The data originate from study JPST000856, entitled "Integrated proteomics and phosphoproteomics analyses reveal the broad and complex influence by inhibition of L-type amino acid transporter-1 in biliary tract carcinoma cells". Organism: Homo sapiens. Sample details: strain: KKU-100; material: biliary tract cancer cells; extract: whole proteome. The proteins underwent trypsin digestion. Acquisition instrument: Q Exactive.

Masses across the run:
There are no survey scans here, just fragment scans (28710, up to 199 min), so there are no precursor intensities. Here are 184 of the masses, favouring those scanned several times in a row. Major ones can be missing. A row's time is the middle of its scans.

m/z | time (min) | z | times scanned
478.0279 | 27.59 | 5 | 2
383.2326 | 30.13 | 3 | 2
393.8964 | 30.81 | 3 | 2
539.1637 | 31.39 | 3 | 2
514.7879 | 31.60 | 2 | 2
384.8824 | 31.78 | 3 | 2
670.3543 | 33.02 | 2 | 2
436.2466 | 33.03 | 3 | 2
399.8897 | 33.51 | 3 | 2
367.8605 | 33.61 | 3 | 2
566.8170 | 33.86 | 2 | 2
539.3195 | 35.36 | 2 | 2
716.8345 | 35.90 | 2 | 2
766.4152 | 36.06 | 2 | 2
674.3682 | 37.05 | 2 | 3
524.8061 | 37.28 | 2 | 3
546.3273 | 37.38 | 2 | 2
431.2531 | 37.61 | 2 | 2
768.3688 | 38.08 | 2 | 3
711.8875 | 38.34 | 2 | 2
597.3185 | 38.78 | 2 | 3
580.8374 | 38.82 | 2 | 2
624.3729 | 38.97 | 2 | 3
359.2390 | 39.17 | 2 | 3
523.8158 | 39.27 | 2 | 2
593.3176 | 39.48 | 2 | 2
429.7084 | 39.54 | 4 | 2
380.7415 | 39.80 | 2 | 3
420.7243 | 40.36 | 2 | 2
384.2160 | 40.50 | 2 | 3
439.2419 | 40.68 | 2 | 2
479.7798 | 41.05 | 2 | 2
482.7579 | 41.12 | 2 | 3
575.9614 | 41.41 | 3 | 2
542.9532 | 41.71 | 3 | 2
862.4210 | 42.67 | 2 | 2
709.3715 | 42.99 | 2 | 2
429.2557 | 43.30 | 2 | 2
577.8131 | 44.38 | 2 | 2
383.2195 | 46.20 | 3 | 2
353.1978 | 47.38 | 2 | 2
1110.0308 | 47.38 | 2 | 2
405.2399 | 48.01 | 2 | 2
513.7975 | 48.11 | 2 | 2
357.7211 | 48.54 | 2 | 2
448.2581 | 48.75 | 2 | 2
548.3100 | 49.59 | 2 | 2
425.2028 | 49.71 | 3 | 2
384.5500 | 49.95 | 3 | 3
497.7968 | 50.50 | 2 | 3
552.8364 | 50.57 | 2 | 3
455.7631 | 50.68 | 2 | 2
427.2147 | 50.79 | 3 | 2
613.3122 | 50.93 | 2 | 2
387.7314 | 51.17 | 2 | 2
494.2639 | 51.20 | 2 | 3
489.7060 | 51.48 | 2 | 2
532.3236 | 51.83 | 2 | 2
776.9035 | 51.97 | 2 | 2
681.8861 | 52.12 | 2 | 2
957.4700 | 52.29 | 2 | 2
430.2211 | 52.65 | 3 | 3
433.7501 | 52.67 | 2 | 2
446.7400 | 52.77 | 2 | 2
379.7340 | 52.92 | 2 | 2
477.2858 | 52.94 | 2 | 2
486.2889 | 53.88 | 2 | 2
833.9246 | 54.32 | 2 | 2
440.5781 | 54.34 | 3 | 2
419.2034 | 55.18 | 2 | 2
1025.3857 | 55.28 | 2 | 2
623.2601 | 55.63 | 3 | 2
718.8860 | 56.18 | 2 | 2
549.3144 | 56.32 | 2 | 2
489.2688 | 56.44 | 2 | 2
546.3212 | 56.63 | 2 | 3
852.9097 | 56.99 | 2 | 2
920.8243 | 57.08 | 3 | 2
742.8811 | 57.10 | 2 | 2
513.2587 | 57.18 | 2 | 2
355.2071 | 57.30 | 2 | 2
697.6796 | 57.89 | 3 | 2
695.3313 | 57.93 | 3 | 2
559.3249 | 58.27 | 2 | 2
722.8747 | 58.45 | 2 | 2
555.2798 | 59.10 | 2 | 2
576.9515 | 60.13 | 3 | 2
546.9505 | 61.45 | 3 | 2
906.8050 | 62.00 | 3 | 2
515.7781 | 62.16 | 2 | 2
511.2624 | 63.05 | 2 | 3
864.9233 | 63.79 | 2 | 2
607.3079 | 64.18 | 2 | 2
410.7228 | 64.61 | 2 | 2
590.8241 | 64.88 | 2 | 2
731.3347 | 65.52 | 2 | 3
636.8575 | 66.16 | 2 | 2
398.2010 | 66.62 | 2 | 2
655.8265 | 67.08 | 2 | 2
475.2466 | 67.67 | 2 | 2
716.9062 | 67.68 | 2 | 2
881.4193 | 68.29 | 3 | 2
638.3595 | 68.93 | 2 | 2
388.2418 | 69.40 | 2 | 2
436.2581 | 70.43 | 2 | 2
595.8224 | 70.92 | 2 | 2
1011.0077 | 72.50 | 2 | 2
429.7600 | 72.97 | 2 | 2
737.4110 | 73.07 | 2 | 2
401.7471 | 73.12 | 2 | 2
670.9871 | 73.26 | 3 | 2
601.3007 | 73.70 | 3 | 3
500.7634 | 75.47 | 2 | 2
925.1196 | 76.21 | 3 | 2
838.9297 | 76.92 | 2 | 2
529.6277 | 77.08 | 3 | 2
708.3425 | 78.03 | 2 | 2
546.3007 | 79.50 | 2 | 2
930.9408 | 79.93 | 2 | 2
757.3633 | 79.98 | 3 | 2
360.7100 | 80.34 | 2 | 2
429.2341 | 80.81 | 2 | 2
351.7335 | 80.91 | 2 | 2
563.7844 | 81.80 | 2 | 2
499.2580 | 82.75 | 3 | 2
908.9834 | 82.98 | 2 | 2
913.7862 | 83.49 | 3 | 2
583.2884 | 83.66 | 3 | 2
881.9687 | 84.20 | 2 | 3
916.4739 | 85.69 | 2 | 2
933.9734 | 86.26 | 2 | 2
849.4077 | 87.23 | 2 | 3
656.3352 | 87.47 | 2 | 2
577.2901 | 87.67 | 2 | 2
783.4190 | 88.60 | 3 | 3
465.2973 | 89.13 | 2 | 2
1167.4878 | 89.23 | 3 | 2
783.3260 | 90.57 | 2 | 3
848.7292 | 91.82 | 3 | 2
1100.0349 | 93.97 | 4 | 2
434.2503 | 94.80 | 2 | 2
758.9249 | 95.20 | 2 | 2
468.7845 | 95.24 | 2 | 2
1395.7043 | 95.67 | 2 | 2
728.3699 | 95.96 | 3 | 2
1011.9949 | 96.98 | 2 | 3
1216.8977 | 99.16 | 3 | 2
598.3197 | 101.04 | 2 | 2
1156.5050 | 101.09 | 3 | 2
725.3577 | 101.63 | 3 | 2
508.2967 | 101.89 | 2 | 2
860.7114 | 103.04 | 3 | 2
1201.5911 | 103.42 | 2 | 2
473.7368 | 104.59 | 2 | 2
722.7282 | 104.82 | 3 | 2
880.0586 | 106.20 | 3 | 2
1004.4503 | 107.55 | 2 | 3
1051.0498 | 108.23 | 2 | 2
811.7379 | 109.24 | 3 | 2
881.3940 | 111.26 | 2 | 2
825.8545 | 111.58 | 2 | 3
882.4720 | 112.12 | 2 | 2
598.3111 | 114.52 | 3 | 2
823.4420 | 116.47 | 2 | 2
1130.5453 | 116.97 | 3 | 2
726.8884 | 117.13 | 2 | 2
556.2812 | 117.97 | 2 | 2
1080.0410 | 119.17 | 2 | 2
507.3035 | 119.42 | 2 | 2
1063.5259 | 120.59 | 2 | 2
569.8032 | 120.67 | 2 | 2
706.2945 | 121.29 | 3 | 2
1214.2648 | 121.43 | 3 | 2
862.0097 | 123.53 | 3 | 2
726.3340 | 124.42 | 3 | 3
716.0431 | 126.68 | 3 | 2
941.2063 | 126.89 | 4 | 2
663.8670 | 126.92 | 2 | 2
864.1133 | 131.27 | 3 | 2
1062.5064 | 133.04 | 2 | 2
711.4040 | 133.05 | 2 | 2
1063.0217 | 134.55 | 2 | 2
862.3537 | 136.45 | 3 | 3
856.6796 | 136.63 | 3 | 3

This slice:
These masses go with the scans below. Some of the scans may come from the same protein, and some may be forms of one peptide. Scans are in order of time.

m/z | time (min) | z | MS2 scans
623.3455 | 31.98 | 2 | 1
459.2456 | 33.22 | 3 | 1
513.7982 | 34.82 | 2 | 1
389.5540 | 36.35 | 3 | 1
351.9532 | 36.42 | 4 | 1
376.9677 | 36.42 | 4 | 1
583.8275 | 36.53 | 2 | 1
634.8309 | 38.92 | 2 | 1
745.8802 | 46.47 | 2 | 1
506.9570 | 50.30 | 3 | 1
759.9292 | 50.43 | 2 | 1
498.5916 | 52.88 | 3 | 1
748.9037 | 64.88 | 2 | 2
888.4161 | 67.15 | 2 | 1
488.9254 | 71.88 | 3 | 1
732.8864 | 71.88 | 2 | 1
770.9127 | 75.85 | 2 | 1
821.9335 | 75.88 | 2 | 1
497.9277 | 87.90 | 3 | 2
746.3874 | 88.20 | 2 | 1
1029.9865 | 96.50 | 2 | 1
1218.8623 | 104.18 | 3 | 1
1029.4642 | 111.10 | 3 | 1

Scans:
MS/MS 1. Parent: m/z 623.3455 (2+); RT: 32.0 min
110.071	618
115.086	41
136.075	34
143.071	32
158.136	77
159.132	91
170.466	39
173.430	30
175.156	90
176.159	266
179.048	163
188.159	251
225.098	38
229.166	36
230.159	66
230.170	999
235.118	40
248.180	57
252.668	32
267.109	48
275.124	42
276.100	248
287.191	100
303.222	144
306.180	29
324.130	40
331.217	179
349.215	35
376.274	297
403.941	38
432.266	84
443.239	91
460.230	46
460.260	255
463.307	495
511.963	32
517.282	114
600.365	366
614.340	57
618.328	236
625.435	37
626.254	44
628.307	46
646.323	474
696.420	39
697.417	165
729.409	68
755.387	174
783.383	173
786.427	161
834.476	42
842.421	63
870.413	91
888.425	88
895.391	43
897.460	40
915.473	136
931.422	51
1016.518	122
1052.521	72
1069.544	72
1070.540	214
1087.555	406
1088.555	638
Assigned peaks: immonium H 110.071 | int(HS) 225.098 | tag ion 230.170 | int(EH) 267.109 | a1 303.222 | int(GEH) 324.130 | b1 331.217 | y1 376.274 | a2 432.266 | b2 460.260 | y2 463.307 | b3 517.282 | y3 600.365 | parent-H2O++ 614.340 | a4 618.328 | b4-H2O 628.307 | b4 646.323 | y4 729.409 | a5 755.387 | b5 783.383 | y5 786.427 | a6 842.421 | b6 870.413 | y6-H2O 897.460 | y6 915.473
ID: [+229.1629]-TEGEHSK[+229.1629] (high, 99%)
From: TIP41-like protein (TIPRL, O75663)

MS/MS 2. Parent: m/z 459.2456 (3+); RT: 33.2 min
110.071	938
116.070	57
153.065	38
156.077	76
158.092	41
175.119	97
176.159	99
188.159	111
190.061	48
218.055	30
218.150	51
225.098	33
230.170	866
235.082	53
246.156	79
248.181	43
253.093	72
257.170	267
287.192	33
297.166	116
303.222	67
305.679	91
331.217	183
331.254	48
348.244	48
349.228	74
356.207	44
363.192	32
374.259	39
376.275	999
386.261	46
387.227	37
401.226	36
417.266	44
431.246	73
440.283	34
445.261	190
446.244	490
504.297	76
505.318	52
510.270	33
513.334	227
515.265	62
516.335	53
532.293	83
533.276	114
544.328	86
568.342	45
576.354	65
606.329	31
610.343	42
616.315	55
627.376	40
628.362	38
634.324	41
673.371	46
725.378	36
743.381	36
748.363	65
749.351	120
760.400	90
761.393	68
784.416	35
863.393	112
Assigned peaks: immonium H 110.071 | tag ion 230.170 | y2++ 257.170 | a1 303.222 | y3-NH3++ 305.679 | b1 331.217 | y4-NH3++ 363.192 | y1 376.275 | b2 446.244 | y2 513.334 | b3-H2O 515.265 | b3 533.276 | a4 606.329 | b4-H2O 616.315 | y3 627.376 | b4 634.324 | y4-NH3 725.378 | b5 749.351 | b6 863.393
ID: [+229.1629]-TN[+0.9840]STN[+0.9840]NHK[+229.1629] (medium, 80%) / [+229.1629]-TN[+0.9840]STNN[+0.9840]HK[+229.1629] (very low, 15%)
From: Neuroplastin (NPTN, Q9Y639)

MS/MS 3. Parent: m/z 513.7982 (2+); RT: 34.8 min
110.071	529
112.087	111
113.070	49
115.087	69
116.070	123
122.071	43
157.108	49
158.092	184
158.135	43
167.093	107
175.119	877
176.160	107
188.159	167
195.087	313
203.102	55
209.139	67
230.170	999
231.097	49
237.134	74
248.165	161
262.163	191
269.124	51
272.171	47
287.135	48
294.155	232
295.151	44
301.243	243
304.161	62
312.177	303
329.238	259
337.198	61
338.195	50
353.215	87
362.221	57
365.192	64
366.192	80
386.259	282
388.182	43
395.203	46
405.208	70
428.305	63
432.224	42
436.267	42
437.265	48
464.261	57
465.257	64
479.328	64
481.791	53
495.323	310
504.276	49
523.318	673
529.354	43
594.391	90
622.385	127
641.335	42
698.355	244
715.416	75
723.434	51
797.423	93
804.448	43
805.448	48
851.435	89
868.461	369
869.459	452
Assigned peaks: immonium H 110.071 | immonium R-NH3 112.087 | y1-H2O 157.108 | y1-NH3 158.092 | int(GH-CO) 167.093 | y1 175.119 | int(GH) 195.087 | int(TE-CO) 203.102 | int(HV-CO) 209.139 | tag ion 230.170 | int(TE) 231.097 | int(HV) 237.134 | y2-NH3 287.135 | int(GHV) 294.155 | a1 301.243 | y2 304.161 | b1 329.238 | b5-H2O++ 353.215 | b5++ 362.221 | b2 386.259 | y3-NH3 388.182 | int(GHVT) 395.203 | y3 405.208 | a3 495.323 | y4 504.276 | b3 523.318 | a4 594.391 | b4 622.385 | y5 641.335 | y6 698.355 | b5 723.434
ID: [+229.1629]-VGHVTER (high, 99%)
From: RNA-binding protein 39 (RBM39, Q14498) (or a close relative)

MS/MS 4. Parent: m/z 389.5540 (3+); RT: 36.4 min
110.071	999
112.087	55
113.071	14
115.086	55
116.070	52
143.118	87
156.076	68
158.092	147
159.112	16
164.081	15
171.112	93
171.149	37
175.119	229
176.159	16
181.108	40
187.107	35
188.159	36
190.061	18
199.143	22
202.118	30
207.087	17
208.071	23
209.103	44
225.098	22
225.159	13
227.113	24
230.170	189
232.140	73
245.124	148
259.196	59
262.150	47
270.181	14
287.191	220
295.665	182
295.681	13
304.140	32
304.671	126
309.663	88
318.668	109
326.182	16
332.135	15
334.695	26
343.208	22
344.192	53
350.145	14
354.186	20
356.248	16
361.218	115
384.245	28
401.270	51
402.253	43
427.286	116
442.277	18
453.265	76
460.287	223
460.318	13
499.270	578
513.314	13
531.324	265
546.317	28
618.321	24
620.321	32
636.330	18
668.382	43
Assigned peaks: immonium H 110.071 | immonium R-NH3 112.087 | int(AV-CO) 143.118 | y1-NH3 158.092 | int(VS-CO) 159.112 | int(AV) 171.112 | int(VV-CO) 171.149 | y1 175.119 | int(HA-CO) 181.108 | int(VS) 187.107 | int(VV) 199.143 | int(HA) 209.103 | tag ion 230.170 | y2-NH3 245.124 | a1 259.196 | y2 262.150 | int(AVV) 270.181 | b1 287.191 | b4-H2O++ 309.663 | b4++ 318.668 | y6-NH3++ 326.182 | y6++ 334.695 | y3-H2O 343.208 | y3-NH3 344.192 | int(PN[+0.9840]H) 350.145 | b5++ 354.186 | a2 356.248 | y3 361.218 | b2 384.245 | y4-H2O 442.277 | y4 460.287 | b3 499.270 | y5-H2O 513.314 | y5 531.324 | b4-H2O 618.321 | b4 636.330 | y6 668.382
ID: [+229.1629]-GPN[+0.9840]HAVVSR (high, 99%)
From: Serotransferrin (TF, Q29443, Bos taurus), a common contaminant

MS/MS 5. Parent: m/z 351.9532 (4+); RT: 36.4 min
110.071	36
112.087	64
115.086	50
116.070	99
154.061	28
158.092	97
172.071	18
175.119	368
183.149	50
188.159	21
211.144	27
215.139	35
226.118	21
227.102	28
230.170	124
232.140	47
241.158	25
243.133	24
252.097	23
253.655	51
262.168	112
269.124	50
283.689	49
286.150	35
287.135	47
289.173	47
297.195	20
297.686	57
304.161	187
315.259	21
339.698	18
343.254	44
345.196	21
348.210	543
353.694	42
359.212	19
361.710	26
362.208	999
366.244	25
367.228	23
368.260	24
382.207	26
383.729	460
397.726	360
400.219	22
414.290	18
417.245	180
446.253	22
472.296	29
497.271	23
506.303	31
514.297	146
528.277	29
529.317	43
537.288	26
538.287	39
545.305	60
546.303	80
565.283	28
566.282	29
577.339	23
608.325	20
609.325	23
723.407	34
Assigned peaks: immonium H 110.071 | immonium R-NH3 112.087 | y1-NH3 158.092 | y1 175.119 | int(PL-CO) 183.149 | int(PL) 211.144 | int(LE-CO) 215.139 | tag ion 230.170 | int(LE) 243.133 | b2-NH3++ 253.655 | b2++ 262.168 | y2-H2O 286.150 | y2-NH3 287.135 | b3-NH3++ 289.173 | b3++ 297.686 | y2 304.161 | b4-NH3++ 353.694 | b4++ 362.208 | b1 367.228 | b5++ 397.726 | y3-NH3 400.219 | y3 417.245 | b6++ 446.253 | y4-NH3 497.271 | b2-NH3 506.303 | y4 514.297 | b3-NH3 577.339 | b4 723.407
ID: [+229.1629]-HRAEAPPLER (high, 99%)
From: Interferon-inducible double-stranded RNA-dependent protein kinase activator A (PRKRA, O75569)

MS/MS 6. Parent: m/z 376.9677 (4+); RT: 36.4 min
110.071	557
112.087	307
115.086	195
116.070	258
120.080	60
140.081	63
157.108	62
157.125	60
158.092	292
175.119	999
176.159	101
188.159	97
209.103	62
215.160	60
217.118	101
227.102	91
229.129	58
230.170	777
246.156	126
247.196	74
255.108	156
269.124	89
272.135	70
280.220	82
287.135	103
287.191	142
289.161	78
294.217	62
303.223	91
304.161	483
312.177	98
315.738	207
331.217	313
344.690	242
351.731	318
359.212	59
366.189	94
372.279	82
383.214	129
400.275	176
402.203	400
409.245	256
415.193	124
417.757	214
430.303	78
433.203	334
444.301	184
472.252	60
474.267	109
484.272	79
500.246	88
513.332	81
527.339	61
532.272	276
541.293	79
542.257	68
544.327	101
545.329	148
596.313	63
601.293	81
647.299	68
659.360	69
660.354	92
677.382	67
Assigned peaks: immonium R-NH3 112.087 | y1-H2O 157.108 | y1-NH3 158.092 | y1 175.119 | tag ion 230.170 | y2-NH3 287.135 | b1++ 294.217 | y2 304.161 | y5++ 344.690 | b2++ 351.731 | y6++ 402.203 | b3++ 409.245 | y3-H2O 415.193 | y3 433.203 | int(DRVE) 500.246 | y4 532.272
ID: [+229.1629]-K[+229.1629]DDRVEER (high, 99%)
From: Eukaryotic translation initiation factor 3 subunit A (EIF3A, Q14152)

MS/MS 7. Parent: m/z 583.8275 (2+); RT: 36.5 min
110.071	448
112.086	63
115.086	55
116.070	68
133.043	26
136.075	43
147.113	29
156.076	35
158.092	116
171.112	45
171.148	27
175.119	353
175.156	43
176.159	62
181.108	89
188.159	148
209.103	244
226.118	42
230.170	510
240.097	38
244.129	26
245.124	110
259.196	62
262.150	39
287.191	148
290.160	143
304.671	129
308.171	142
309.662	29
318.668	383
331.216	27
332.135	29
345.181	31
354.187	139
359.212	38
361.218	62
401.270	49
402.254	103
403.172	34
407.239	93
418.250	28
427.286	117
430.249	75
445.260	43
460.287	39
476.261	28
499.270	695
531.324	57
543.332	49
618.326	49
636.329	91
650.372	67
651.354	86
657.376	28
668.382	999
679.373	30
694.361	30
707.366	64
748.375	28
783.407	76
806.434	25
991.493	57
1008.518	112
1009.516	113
The same neutral mass as scan 4, in a different charge state and at about the same time. Recurring here: scan 4's b4++, b5++, y1, y2, y3, y4, y5 and y6.
Assigned peaks: immonium H 110.071 | immonium R-NH3 112.086 | y1-NH3 158.092 | int(AV) 171.112 | y1 175.119 | int(HA-CO) 181.108 | int(HA) 209.103 | tag ion 230.170 | y2-NH3 245.124 | a1 259.196 | y2 262.150 | b1 287.191 | int(HAV) 308.171 | b4-H2O++ 309.662 | b4++ 318.668 | b5-H2O++ 345.181 | b5++ 354.187 | y3 361.218 | int(HAVV) 407.239 | y4 460.287 | b3 499.270 | y5 531.324 | b4 636.329 | y6-H2O 650.372 | y6-NH3 651.354 | y6 668.382 | a5 679.373 | b5 707.366 | y7 783.407 | b6 806.434
ID: [+229.1629]-GPN[+0.9840]HAVVSR (high, 99%)
From: Serotransferrin (TF, Q29443, Bos taurus), a common contaminant

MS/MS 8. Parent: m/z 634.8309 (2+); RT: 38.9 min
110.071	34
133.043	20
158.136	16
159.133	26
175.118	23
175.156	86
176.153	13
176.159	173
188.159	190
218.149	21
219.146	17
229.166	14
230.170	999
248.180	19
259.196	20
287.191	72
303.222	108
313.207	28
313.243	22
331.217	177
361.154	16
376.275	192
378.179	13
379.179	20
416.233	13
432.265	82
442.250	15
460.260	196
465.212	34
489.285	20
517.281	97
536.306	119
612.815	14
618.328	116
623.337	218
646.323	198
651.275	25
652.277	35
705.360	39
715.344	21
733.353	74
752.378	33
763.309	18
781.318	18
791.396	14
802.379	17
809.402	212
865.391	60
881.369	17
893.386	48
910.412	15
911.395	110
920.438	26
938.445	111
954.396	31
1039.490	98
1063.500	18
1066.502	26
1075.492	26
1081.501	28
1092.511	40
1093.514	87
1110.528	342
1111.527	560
Assigned peaks: immonium C(cam) 133.043 | tag ion 230.170 | a1 303.222 | b1 331.217 | y1 376.275 | a2 432.265 | b2-H2O 442.250 | b2 460.260 | a3 489.285 | b3 517.281 | y2 536.306 | a4 618.328 | y3 623.337 | b4 646.323 | a5 705.360 | b5-H2O 715.344 | b5 733.353 | y4 752.378 | y5-H2O 791.396 | y5 809.402 | a6 865.391 | b6 893.386 | y6-H2O 920.438 | y6 938.445
ID: [+229.1629]-TEGESC[+57.0215]K[+229.1629] (high, 99%)
From: Serotransferrin (TF, Q29443, Bos taurus), a common contaminant

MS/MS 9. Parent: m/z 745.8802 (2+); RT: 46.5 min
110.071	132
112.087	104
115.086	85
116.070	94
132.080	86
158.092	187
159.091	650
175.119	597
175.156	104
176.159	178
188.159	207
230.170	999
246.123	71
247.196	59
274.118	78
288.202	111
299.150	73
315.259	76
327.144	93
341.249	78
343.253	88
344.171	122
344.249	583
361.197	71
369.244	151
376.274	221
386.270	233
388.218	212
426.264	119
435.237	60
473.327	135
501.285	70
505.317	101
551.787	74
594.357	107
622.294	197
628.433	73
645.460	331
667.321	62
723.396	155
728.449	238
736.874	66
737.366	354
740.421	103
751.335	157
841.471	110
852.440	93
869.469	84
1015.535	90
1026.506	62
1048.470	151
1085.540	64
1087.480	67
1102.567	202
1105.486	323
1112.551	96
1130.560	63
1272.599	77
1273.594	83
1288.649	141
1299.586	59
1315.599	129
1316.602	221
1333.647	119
Assigned peaks: immonium R-NH3 112.087 | y1-NH3 158.092 | immonium W 159.091 | y1 175.119 | tag ion 230.170 | y2-NH3 344.171 | y2 361.197 | b1 386.270 | b2-NH3 426.264 | b6++ 435.237 | b4-NH3 594.357 | y5 622.294 | b5-NH3 723.396 | parent-H2O++ 736.874 | parent-NH3++ 737.366 | b5 740.421 | y6 751.335 | a6 841.471 | b6-NH3 852.440 | b6 869.469 | b8-NH3 1026.506 | y9 1048.470 | y10-H2O 1087.480 | a9 1102.567 | y10 1105.486 | b9-H2O 1112.551 | b9 1130.560
ID: [+229.1629]-RGPAEESSSWR (high, 99%)
From: Eukaryotic translation initiation factor 3 subunit A (EIF3A, Q14152)

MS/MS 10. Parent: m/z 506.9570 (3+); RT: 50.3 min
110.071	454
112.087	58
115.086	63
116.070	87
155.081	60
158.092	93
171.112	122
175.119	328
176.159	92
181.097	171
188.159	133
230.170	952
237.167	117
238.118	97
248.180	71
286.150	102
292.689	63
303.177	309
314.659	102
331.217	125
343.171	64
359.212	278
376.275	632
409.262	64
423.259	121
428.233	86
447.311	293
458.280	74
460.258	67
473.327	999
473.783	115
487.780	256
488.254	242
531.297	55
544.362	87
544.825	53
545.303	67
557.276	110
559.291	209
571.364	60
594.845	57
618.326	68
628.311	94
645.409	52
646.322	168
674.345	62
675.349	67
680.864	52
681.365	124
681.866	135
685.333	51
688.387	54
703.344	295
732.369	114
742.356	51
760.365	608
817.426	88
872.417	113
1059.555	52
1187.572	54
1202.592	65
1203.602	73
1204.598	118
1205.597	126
Assigned peaks: immonium R-NH3 112.087 | y1-NH3 158.092 | y1 175.119 | tag ion 230.170 | y2-NH3 286.150 | y2 303.177 | a1 331.217 | b1 359.212 | b3++ 423.259 | b4++ 487.780 | y4 545.303 | y5 674.345
ID: [+229.1629]-EK[+229.1629]EELEQR (fairly high, 95%)
From: Eukaryotic translation initiation factor 3 subunit A (EIF3A, Q14152)

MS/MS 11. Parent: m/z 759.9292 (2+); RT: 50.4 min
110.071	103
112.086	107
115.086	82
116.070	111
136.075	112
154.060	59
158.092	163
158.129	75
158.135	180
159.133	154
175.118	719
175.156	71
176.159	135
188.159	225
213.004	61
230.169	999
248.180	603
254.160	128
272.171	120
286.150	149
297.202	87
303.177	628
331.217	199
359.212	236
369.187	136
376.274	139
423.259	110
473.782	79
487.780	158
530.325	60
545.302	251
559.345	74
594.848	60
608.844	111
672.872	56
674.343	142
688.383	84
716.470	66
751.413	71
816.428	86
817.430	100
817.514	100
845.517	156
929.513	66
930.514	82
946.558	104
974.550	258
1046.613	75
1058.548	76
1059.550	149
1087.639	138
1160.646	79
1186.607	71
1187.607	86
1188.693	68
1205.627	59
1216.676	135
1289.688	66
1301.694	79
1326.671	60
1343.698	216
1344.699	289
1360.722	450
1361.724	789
The same neutral mass as scan 10, in a different charge state and at about the same time. The peaks in common include that scan's b1, b4++, y1, y2, y4 and y5.
Assigned peaks: immonium R-NH3 112.086 | y1-NH3 158.092 | y1 175.118 | tag ion 230.169 | y2-NH3 286.150 | y2 303.177 | a1 331.217 | b1 359.212 | b4++ 487.780 | y4 545.302 | b6++ 608.844 | b7++ 672.872 | y5 674.343 | b2 716.470 | parent-NH3++ 751.413 | a3 817.514 | b3 845.517 | a4 946.558 | b4 974.550 | b5 1087.639 | y7 1160.646 | b6 1216.676
ID: [+229.1629]-EK[+229.1629]EELEQR (high, 99%)
From: Eukaryotic translation initiation factor 3 subunit A (EIF3A, Q14152)

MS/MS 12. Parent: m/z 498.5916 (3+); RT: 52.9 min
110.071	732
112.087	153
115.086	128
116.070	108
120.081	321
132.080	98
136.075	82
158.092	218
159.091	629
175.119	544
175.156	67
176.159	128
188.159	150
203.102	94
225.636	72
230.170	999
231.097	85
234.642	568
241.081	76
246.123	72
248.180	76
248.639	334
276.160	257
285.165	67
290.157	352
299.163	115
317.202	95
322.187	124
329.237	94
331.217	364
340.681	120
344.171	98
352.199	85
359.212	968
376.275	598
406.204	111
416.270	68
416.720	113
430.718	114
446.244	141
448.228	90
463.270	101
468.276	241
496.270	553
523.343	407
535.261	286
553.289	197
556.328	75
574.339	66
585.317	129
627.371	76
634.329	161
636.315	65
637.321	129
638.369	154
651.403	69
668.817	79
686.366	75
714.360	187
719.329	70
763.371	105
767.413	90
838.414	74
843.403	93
Assigned peaks: immonium R-NH3 112.087 | y1-NH3 158.092 | immonium W 159.091 | y1 175.119 | tag ion 230.170 | b1 317.202 | y2-NH3 344.171 | b5++ 430.718 | b2 446.244 | y3 448.228 | y4 535.261 | b3-NH3 585.317 | y5 634.329 | b4-NH3 714.360 | y6 763.371 | b5-NH3 843.403
ID: [+229.1629]-SEREEVSSWR (high, 99%)
From: Eukaryotic translation initiation factor 3 subunit A (EIF3A, Q14152)

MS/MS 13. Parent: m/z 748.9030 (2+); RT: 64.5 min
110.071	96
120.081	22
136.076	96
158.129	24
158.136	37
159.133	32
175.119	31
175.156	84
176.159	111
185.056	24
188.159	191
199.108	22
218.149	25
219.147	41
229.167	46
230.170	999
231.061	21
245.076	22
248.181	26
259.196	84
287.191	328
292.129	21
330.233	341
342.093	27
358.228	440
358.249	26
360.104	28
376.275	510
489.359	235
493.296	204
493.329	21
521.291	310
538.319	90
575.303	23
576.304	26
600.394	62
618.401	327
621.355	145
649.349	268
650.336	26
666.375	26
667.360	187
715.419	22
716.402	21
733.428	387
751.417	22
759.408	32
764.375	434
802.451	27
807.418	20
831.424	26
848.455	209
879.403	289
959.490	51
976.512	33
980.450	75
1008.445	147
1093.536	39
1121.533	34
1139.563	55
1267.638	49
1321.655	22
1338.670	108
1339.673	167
Assigned peaks: immonium Y 136.076 | tag ion 230.170 | int(N[+0.9840]N[+0.9840]) 231.061 | int(N[+0.9840]E) 245.076 | a1 259.196 | b1 287.191 | int(YQ) 292.129 | a2 330.233 | int(N[+0.9840]N[+0.9840]E-H2O) 342.093 | b2 358.228 | int(N[+0.9840]N[+0.9840]E) 360.104 | y1 376.275 | y2 489.359 | a3 493.296 | b3 521.291 | y3-H2O 600.394 | y3 618.401 | a4 621.355 | b4 649.349 | y4-H2O 715.419 | y4-NH3 716.402 | y4 733.428 | b5 764.375 | y5-NH3 831.424 | y5 848.455 | b6 879.403 | y6-NH3 959.490 | y6 976.512 | a7 980.450 | b7 1008.445 | a8 1093.536 | b8 1121.533
ID: [+229.1629]-GAYQN[+0.9840]N[+0.9840]EIK[+229.1629] (high, 99%)
From: Apolipoprotein B-100 (APOB, P04114)

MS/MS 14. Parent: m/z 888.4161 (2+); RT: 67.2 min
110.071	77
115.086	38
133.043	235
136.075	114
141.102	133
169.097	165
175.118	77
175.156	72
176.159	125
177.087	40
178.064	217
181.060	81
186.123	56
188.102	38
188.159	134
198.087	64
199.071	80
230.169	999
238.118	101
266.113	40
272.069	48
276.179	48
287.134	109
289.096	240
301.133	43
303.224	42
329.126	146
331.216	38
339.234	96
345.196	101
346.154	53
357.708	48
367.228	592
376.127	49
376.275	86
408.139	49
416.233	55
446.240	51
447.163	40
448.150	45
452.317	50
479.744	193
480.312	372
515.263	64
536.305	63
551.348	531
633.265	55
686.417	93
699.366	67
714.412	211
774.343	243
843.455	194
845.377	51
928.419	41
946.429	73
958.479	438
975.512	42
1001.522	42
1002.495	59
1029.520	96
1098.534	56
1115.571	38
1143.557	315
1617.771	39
Assigned peaks: immonium C(cam) 133.043 | immonium Y 136.075 | tag ion 230.169 | b1 345.196 | y1 376.275 | a2 446.240 | y2 536.305 | y3 699.366 | b5 774.343 | b6 845.377 | b7-H2O 928.419 | b7 946.429 | y6 1002.495
ID: [+229.1629]-N[+0.9840]EGQDATMYC[+57.0215]K[+229.1629] (medium, 75%)
From: Neuroplastin (NPTN, Q9Y639), if the peptide is right

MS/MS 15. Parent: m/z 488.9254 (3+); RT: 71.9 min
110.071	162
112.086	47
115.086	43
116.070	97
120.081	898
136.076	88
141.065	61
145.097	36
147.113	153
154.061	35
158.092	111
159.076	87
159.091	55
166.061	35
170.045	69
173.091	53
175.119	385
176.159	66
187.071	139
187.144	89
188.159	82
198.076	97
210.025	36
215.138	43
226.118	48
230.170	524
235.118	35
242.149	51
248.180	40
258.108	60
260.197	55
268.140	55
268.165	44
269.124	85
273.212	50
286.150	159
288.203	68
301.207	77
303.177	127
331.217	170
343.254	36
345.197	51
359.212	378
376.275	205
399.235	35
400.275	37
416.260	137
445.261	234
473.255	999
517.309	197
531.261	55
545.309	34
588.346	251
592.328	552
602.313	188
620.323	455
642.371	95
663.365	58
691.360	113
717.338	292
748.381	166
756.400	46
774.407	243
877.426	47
Assigned peaks: immonium R-NH3 112.086 | immonium F 120.081 | int(AT-CO) 145.097 | y1-NH3 158.092 | int(GE-CO) 159.076 | int(AT) 173.091 | y1 175.119 | int(GE) 187.071 | int(TL-CO) 187.144 | int(TL) 215.138 | tag ion 230.170 | int(LQ) 242.149 | int(AGE) 258.108 | y2-NH3 286.150 | y2 303.177 | a1 331.217 | b1 359.212 | y3-NH3 399.235 | y3 416.260 | a2 445.261 | b2 473.255 | y4 517.309 | y5 588.346 | a3 592.328 | b3-H2O 602.313 | b3 620.323 | a4 663.365 | b4 691.360 | b5 748.381 | y7-H2O 756.400 | y7 774.407 | b6 877.426
ID: [+229.1629]-ENFAGEATLQR (high, 99%)
From: Apolipoprotein B-100 (APOB, P04114)

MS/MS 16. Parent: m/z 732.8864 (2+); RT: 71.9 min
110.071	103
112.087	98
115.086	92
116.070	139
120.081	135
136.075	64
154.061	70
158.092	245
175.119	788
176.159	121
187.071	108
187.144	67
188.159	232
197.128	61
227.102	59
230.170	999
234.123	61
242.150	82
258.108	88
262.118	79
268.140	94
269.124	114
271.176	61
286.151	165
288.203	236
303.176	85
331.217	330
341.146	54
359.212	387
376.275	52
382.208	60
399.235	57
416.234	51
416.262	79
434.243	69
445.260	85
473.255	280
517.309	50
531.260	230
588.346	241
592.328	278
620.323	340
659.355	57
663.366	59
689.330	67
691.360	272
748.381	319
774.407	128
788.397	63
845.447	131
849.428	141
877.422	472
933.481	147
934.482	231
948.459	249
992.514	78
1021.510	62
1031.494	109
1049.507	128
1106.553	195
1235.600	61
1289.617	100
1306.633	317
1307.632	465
The same neutral mass as scan 15, in a different charge state and at about the same time. Recurring here: that scan's b5, b6, y1, y2, y3, y4, y5 and y7.
Assigned peaks: immonium R-NH3 112.087 | immonium F 120.081 | y1-NH3 158.092 | y1 175.119 | int(GE) 187.071 | tag ion 230.170 | int(NF-CO) 234.123 | int(LQ) 242.150 | int(AGE) 258.108 | int(NF) 262.118 | y2-NH3 286.151 | y2 303.176 | a1 331.217 | b1 359.212 | y3-NH3 399.235 | y3 416.262 | a2 445.260 | b2 473.255 | y4 517.309 | y5 588.346 | a3 592.328 | b3 620.323 | a4 663.366 | b4 691.360 | b5 748.381 | y7 774.407 | y8 845.447 | a6 849.428 | b6 877.422 | b7 948.459 | y9 992.514 | a8 1021.510 | b8-H2O 1031.494 | b8 1049.507 | y10 1106.553
ID: [+229.1629]-ENFAGEATLQR (high, 99%)
From: Apolipoprotein B-100 (APOB, P04114)

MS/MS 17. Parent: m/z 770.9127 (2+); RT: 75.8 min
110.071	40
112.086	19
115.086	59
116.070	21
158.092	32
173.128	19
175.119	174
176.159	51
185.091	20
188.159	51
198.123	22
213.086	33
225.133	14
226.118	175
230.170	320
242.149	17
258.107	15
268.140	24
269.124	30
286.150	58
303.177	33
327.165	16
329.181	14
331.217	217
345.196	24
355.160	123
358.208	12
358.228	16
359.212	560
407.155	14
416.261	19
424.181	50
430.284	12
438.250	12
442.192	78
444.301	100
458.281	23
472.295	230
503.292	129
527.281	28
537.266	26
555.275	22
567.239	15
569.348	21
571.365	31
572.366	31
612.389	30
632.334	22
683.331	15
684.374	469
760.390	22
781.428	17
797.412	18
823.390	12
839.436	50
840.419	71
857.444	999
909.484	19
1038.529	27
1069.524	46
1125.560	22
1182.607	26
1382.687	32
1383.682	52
Assigned peaks: immonium R-NH3 112.086 | y1-NH3 158.092 | y1 175.119 | int(PD-CO) 185.091 | int(PQ-CO) 198.123 | int(PD) 213.086 | int(PQ) 226.118 | tag ion 230.170 | int(IQ) 242.149 | int(QE) 258.107 | y2-NH3 286.150 | y2 303.177 | int(SIQ) 329.181 | a1 331.217 | int(PQE) 355.160 | b1 359.212 | y3 416.261 | int(PQES) 442.192 | a2 444.301 | b2 472.295 | y4 503.292 | int(PQESI) 555.275 | int(PDPQE) 567.239 | b3 569.348 | y5 632.334 | int(PQESIQ) 683.331 | b4 684.374 | y6 760.390 | b5 781.428 | y7-H2O 839.436 | y7-NH3 840.419 | y7 857.444 | b6 909.484 | b7 1038.529 | y9 1069.524 | b8 1125.560 | y10 1182.607
ID: [+229.1629]-ELPDPQESIQR (high, 99%)
From: Serotransferrin (TF, Q29443, Bos taurus), a common contaminant

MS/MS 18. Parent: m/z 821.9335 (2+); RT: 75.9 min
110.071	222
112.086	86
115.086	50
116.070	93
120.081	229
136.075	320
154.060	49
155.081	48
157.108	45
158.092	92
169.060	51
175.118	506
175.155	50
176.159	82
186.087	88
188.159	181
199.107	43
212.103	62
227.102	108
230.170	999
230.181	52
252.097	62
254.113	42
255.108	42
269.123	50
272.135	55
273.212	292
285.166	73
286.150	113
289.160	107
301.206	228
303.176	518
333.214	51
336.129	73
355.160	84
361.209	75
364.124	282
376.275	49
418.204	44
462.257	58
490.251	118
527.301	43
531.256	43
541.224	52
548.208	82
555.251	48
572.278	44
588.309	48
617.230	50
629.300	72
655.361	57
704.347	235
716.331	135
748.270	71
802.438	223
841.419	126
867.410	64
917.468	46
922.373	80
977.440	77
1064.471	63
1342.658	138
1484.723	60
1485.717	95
Assigned peaks: immonium R-NH3 112.086 | y1-H2O 157.108 | y1-NH3 158.092 | y1 175.118 | int(GGA) 186.087 | tag ion 230.170 | y2-H2O 272.135 | a1 273.212 | b1 301.206 | int(PEQ) 355.160 | b3 527.301 | int(PEQAD) 541.224 | y6 588.309 | b4 655.361 | y8 802.438 | b6 841.419 | y9 917.468 | y13 1342.658
ID: [+229.1629]-APEQADLTGGALDR (high, 99%)
From: Inactive rhomboid protein 1 (RHBDF1, Q96CC6)

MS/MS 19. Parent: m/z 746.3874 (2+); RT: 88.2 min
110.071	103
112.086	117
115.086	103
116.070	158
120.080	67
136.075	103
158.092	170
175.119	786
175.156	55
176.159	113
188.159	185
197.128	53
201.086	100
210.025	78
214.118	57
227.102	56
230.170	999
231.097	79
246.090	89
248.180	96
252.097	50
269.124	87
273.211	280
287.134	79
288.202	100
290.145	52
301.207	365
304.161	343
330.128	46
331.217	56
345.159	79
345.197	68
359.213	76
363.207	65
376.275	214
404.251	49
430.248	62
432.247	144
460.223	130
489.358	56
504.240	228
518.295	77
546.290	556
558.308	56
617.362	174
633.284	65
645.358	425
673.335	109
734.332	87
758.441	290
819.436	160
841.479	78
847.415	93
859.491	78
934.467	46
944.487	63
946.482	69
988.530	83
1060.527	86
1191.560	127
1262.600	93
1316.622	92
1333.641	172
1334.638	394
Assigned peaks: immonium R-NH3 112.086 | y1-NH3 158.092 | y1 175.119 | int(EA) 201.086 | int(NV) 214.118 | tag ion 230.170 | int(TE) 231.097 | int(MN) 246.090 | a1 273.211 | y2-NH3 287.134 | b1 301.207 | y2 304.161 | int(EAE) 330.128 | int(MNV) 345.159 | a2 404.251 | b2 432.247 | y4 504.240 | a3 518.295 | b3 546.290 | a4 617.362 | y5 633.284 | b4 645.358 | y6 734.332 | b5 758.441 | b6-H2O 841.479 | y7 847.415 | b6 859.491 | y8 946.482 | b7 988.530 | y9 1060.527 | y10 1191.560
ID: [+229.1629]-AMNVLTEAEER (high, 99%)
From: Structural maintenance of chromosomes protein 2 (SMC2, O95347)

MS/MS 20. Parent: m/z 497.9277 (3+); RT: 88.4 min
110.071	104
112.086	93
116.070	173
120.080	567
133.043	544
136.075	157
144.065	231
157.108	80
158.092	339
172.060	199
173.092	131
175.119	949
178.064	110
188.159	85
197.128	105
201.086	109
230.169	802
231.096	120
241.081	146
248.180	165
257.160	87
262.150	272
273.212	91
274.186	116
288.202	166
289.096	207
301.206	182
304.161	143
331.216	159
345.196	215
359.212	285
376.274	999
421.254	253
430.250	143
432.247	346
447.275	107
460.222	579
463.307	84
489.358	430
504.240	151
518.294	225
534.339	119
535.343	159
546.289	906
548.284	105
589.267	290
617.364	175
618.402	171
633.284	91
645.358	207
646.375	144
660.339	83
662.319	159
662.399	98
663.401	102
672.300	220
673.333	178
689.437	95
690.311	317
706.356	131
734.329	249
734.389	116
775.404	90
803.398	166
Same neutral mass as scan 19, at another charge and at about the same time. The peaks in common include scan 19's b2, b3, b4, y1, y2, y4, y5 and y6.
Assigned peaks: immonium R-NH3 112.086 | y1-H2O 157.108 | y1-NH3 158.092 | y1 175.119 | tag ion 230.169 | a1 273.212 | b1 301.206 | y2 304.161 | b2 432.247 | y4 504.240 | a3 518.294 | b3 546.289 | a4 617.364 | y5 633.284 | b4 645.358 | y6 734.329
ID: [+229.1629]-AMNVLTEAEER (high, 99%)
From: Structural maintenance of chromosomes protein 2 (SMC2, O95347)

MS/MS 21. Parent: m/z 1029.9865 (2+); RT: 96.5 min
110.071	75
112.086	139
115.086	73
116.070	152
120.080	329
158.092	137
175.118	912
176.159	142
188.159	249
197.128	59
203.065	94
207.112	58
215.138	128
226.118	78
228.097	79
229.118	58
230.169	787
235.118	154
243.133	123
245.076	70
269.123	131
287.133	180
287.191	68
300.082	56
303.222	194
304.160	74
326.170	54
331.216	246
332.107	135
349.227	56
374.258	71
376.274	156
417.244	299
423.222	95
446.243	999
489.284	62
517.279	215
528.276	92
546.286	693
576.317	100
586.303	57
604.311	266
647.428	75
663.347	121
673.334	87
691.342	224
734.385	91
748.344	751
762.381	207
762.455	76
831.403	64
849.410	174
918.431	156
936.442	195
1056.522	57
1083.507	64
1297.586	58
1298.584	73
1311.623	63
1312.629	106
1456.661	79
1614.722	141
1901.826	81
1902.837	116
Assigned peaks: immonium R-NH3 112.086 | immonium F 120.080 | y1-NH3 158.092 | y1 175.118 | int(DS) 203.065 | int(EL-CO) 215.138 | int(LD) 229.118 | tag ion 230.169 | int(EL) 243.133 | int(DE) 245.076 | y2-NH3 287.133 | a1 303.222 | y2 304.160 | b1 331.216 | int(SDE) 332.107 | y3 417.244 | b2 446.243 | a3 489.284 | b3 517.279 | y4-H2O 528.276 | y4 546.286 | a4 576.317 | b4-H2O 586.303 | b4 604.311 | a5 663.347 | b5-H2O 673.334 | b5 691.342 | a6 734.385 | y6 748.344 | b6 762.381 | b7-H2O 831.403 | b7 849.410 | b8-H2O 918.431 | b8 936.442 | b9 1083.507 | y11 1297.586 | y11 M+1 1298.584 | b11 1311.623
ID: [+229.1629]-TDASSASSFLDSDELER (high, 99%)
From: RNA-binding protein 39 (RBM39, Q14498)

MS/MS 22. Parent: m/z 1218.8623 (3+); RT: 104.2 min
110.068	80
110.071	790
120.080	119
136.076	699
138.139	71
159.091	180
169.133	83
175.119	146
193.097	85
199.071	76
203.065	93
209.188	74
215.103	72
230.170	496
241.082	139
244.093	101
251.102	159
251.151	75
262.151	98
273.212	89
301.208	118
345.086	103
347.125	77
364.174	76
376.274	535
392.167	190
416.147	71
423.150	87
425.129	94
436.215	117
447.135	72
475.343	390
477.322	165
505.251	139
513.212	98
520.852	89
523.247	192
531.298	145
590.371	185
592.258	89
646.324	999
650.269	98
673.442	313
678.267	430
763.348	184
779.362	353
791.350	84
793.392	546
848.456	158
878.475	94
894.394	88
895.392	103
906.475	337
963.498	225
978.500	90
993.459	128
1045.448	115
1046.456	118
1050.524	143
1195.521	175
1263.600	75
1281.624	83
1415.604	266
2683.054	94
Assigned peaks: immonium F 120.080 | immonium Y 136.076 | y1 175.119 | int(SD) 203.065 | int(DV) 215.103 | tag ion 230.170 | int(DQ) 244.093 | int(YS) 251.102 | y2 262.151 | a1 273.212 | b1 301.208 | int(GYSD) 423.150 | y4 436.215 | int(SEDD) 447.135 | y5 523.247 | b3 531.298 | b4 646.324 | y7 779.362 | b5 793.392 | y8 894.394 | b6 906.475 | b7 963.498 | y9 993.459 | b8 1050.524 | y11 1195.521 | b11-H2O 1263.600 | b11 1281.624 | y13 1415.604
ID: [+229.1629]-ATEDFLGSSSGYSSEDDYVGYSDVDQQSSSSR (high, 99%)
From: SUN domain-containing protein 2 (SUN2, Q9UH99)

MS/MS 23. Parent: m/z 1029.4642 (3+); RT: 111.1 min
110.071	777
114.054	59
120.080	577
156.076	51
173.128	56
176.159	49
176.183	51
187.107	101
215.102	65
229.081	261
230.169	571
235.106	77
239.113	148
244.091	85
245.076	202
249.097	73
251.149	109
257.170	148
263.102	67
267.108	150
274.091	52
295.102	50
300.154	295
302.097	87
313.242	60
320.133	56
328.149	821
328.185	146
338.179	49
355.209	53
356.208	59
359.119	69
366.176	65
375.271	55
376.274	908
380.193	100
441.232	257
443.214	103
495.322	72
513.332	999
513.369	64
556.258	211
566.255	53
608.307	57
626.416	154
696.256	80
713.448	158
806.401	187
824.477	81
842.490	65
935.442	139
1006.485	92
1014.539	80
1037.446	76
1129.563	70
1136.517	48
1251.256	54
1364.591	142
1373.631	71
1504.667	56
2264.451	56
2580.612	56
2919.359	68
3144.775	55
Assigned peaks: immonium H 110.071 | b1 114.054 | immonium F 120.080 | int(DV-CO) 187.107 | int(DV) 215.102 | b2 229.081 | tag ion 230.169 | int(DF-CO) 235.106 | int(HE-CO) 239.113 | int(GGE) 244.091 | int(ED) 245.076 | int(HE-H2O) 249.097 | int(LH) 251.149 | y2++ 257.170 | int(DF) 263.102 | int(HE) 267.108 | a3 300.154 | int(GED) 302.097 | b3 328.149 | int(DVL) 328.185 | int(SIH) 338.179 | int(GGED) 359.119 | int(DLH) 366.176 | y1 376.274 | int(LHE) 380.193 | b4 441.232 | int(DVLD) 443.214 | y2-H2O 495.322 | y2 513.332 | b5 556.258 | y3 626.416 | y4 713.448 | b7 806.401 | y5-H2O 824.477 | y5 842.490 | b8 935.442 | b9 1006.485 | y7 1014.539 | y8 1129.563 | b13 1364.591 | y10 1373.631 | y11 1504.667
ID: [+42.0106]-ADVLDLHEAGGEDFAMDEDGDESIHK[+229.1629] (high, 99%)
From: RNA-binding protein 8A (RBM8A, Q9Y5S9)

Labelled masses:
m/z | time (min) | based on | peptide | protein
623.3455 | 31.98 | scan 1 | [+229.1629]-TEGEHSK[+229.1629] | TIPRL
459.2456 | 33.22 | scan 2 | [+229.1629]-TN[+0.9840]STN[+0.9840]NHK[+229.1629] (site uncertain) | NPTN
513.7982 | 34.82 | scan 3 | [+229.1629]-VGHVTER | RBM39 (or a close relative)
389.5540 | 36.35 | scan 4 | [+229.1629]-GPN[+0.9840]HAVVSR | TF of Bos taurus, a contaminant
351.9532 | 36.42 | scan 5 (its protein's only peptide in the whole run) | [+229.1629]-HRAEAPPLER | PRKRA (rests on one peptide)
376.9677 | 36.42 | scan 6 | [+229.1629]-K[+229.1629]DDRVEER | EIF3A
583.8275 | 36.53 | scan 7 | [+229.1629]-GPN[+0.9840]HAVVSR | TF of Bos taurus, a contaminant
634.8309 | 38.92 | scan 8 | [+229.1629]-TEGESC[+57.0215]K[+229.1629] | TF of Bos taurus, a contaminant
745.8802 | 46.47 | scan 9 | [+229.1629]-RGPAEESSSWR | EIF3A
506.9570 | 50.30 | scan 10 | [+229.1629]-EK[+229.1629]EELEQR | EIF3A
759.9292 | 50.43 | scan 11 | [+229.1629]-EK[+229.1629]EELEQR | EIF3A
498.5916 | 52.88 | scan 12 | [+229.1629]-SEREEVSSWR | EIF3A
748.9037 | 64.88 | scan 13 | [+229.1629]-GAYQN[+0.9840]N[+0.9840]EIK[+229.1629] | APOB
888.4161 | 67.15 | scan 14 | [+229.1629]-N[+0.9840]EGQDATMYC[+57.0215]K[+229.1629] (uncertain) | NPTN, if the peptide is right
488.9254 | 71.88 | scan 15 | [+229.1629]-ENFAGEATLQR | APOB
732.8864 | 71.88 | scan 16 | [+229.1629]-ENFAGEATLQR | APOB
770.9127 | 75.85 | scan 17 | [+229.1629]-ELPDPQESIQR | TF of Bos taurus, a contaminant
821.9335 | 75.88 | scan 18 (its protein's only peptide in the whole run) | [+229.1629]-APEQADLTGGALDR | RHBDF1 (rests on one peptide)
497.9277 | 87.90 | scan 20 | [+229.1629]-AMNVLTEAEER | SMC2
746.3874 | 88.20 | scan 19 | [+229.1629]-AMNVLTEAEER | SMC2
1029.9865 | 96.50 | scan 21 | [+229.1629]-TDASSASSFLDSDELER | RBM39
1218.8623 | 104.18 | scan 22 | [+229.1629]-ATEDFLGSSSGYSSEDDYVGYSDVDQQSSSSR | SUN2
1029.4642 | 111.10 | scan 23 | [+42.0106]-ADVLDLHEAGGEDFAMDEDGDESIHK[+229.1629] | RBM8A

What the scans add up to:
- Scans 3 and 21: 2 peptides of RNA-binding protein 39 (RBM39, Q14498). These scans cover residues 323-346 of its 530 residues. 1 of the peptides could also come from a close relative.
- Scans 4, 7, 8 and 17: 3 peptides of Serotransferrin (TF, Q29443, Bos taurus), a common contaminant. These scans cover residues 156-166, 436-442 and 608-616 of its 704 residues.
- Scans 6, 9, 10, 11 and 12: 4 peptides of Eukaryotic translation initiation factor 3 subunit A (EIF3A, Q14152). These scans cover residues 590-597, 1250-1260, 1302-1311 and 1317-1324 of its 1382 residues.
- Scans 13, 15 and 16: 2 peptides of Apolipoprotein B-100 (APOB, P04114). These scans cover residues 1829-1837 and 3548-3558 of its 4563 residues.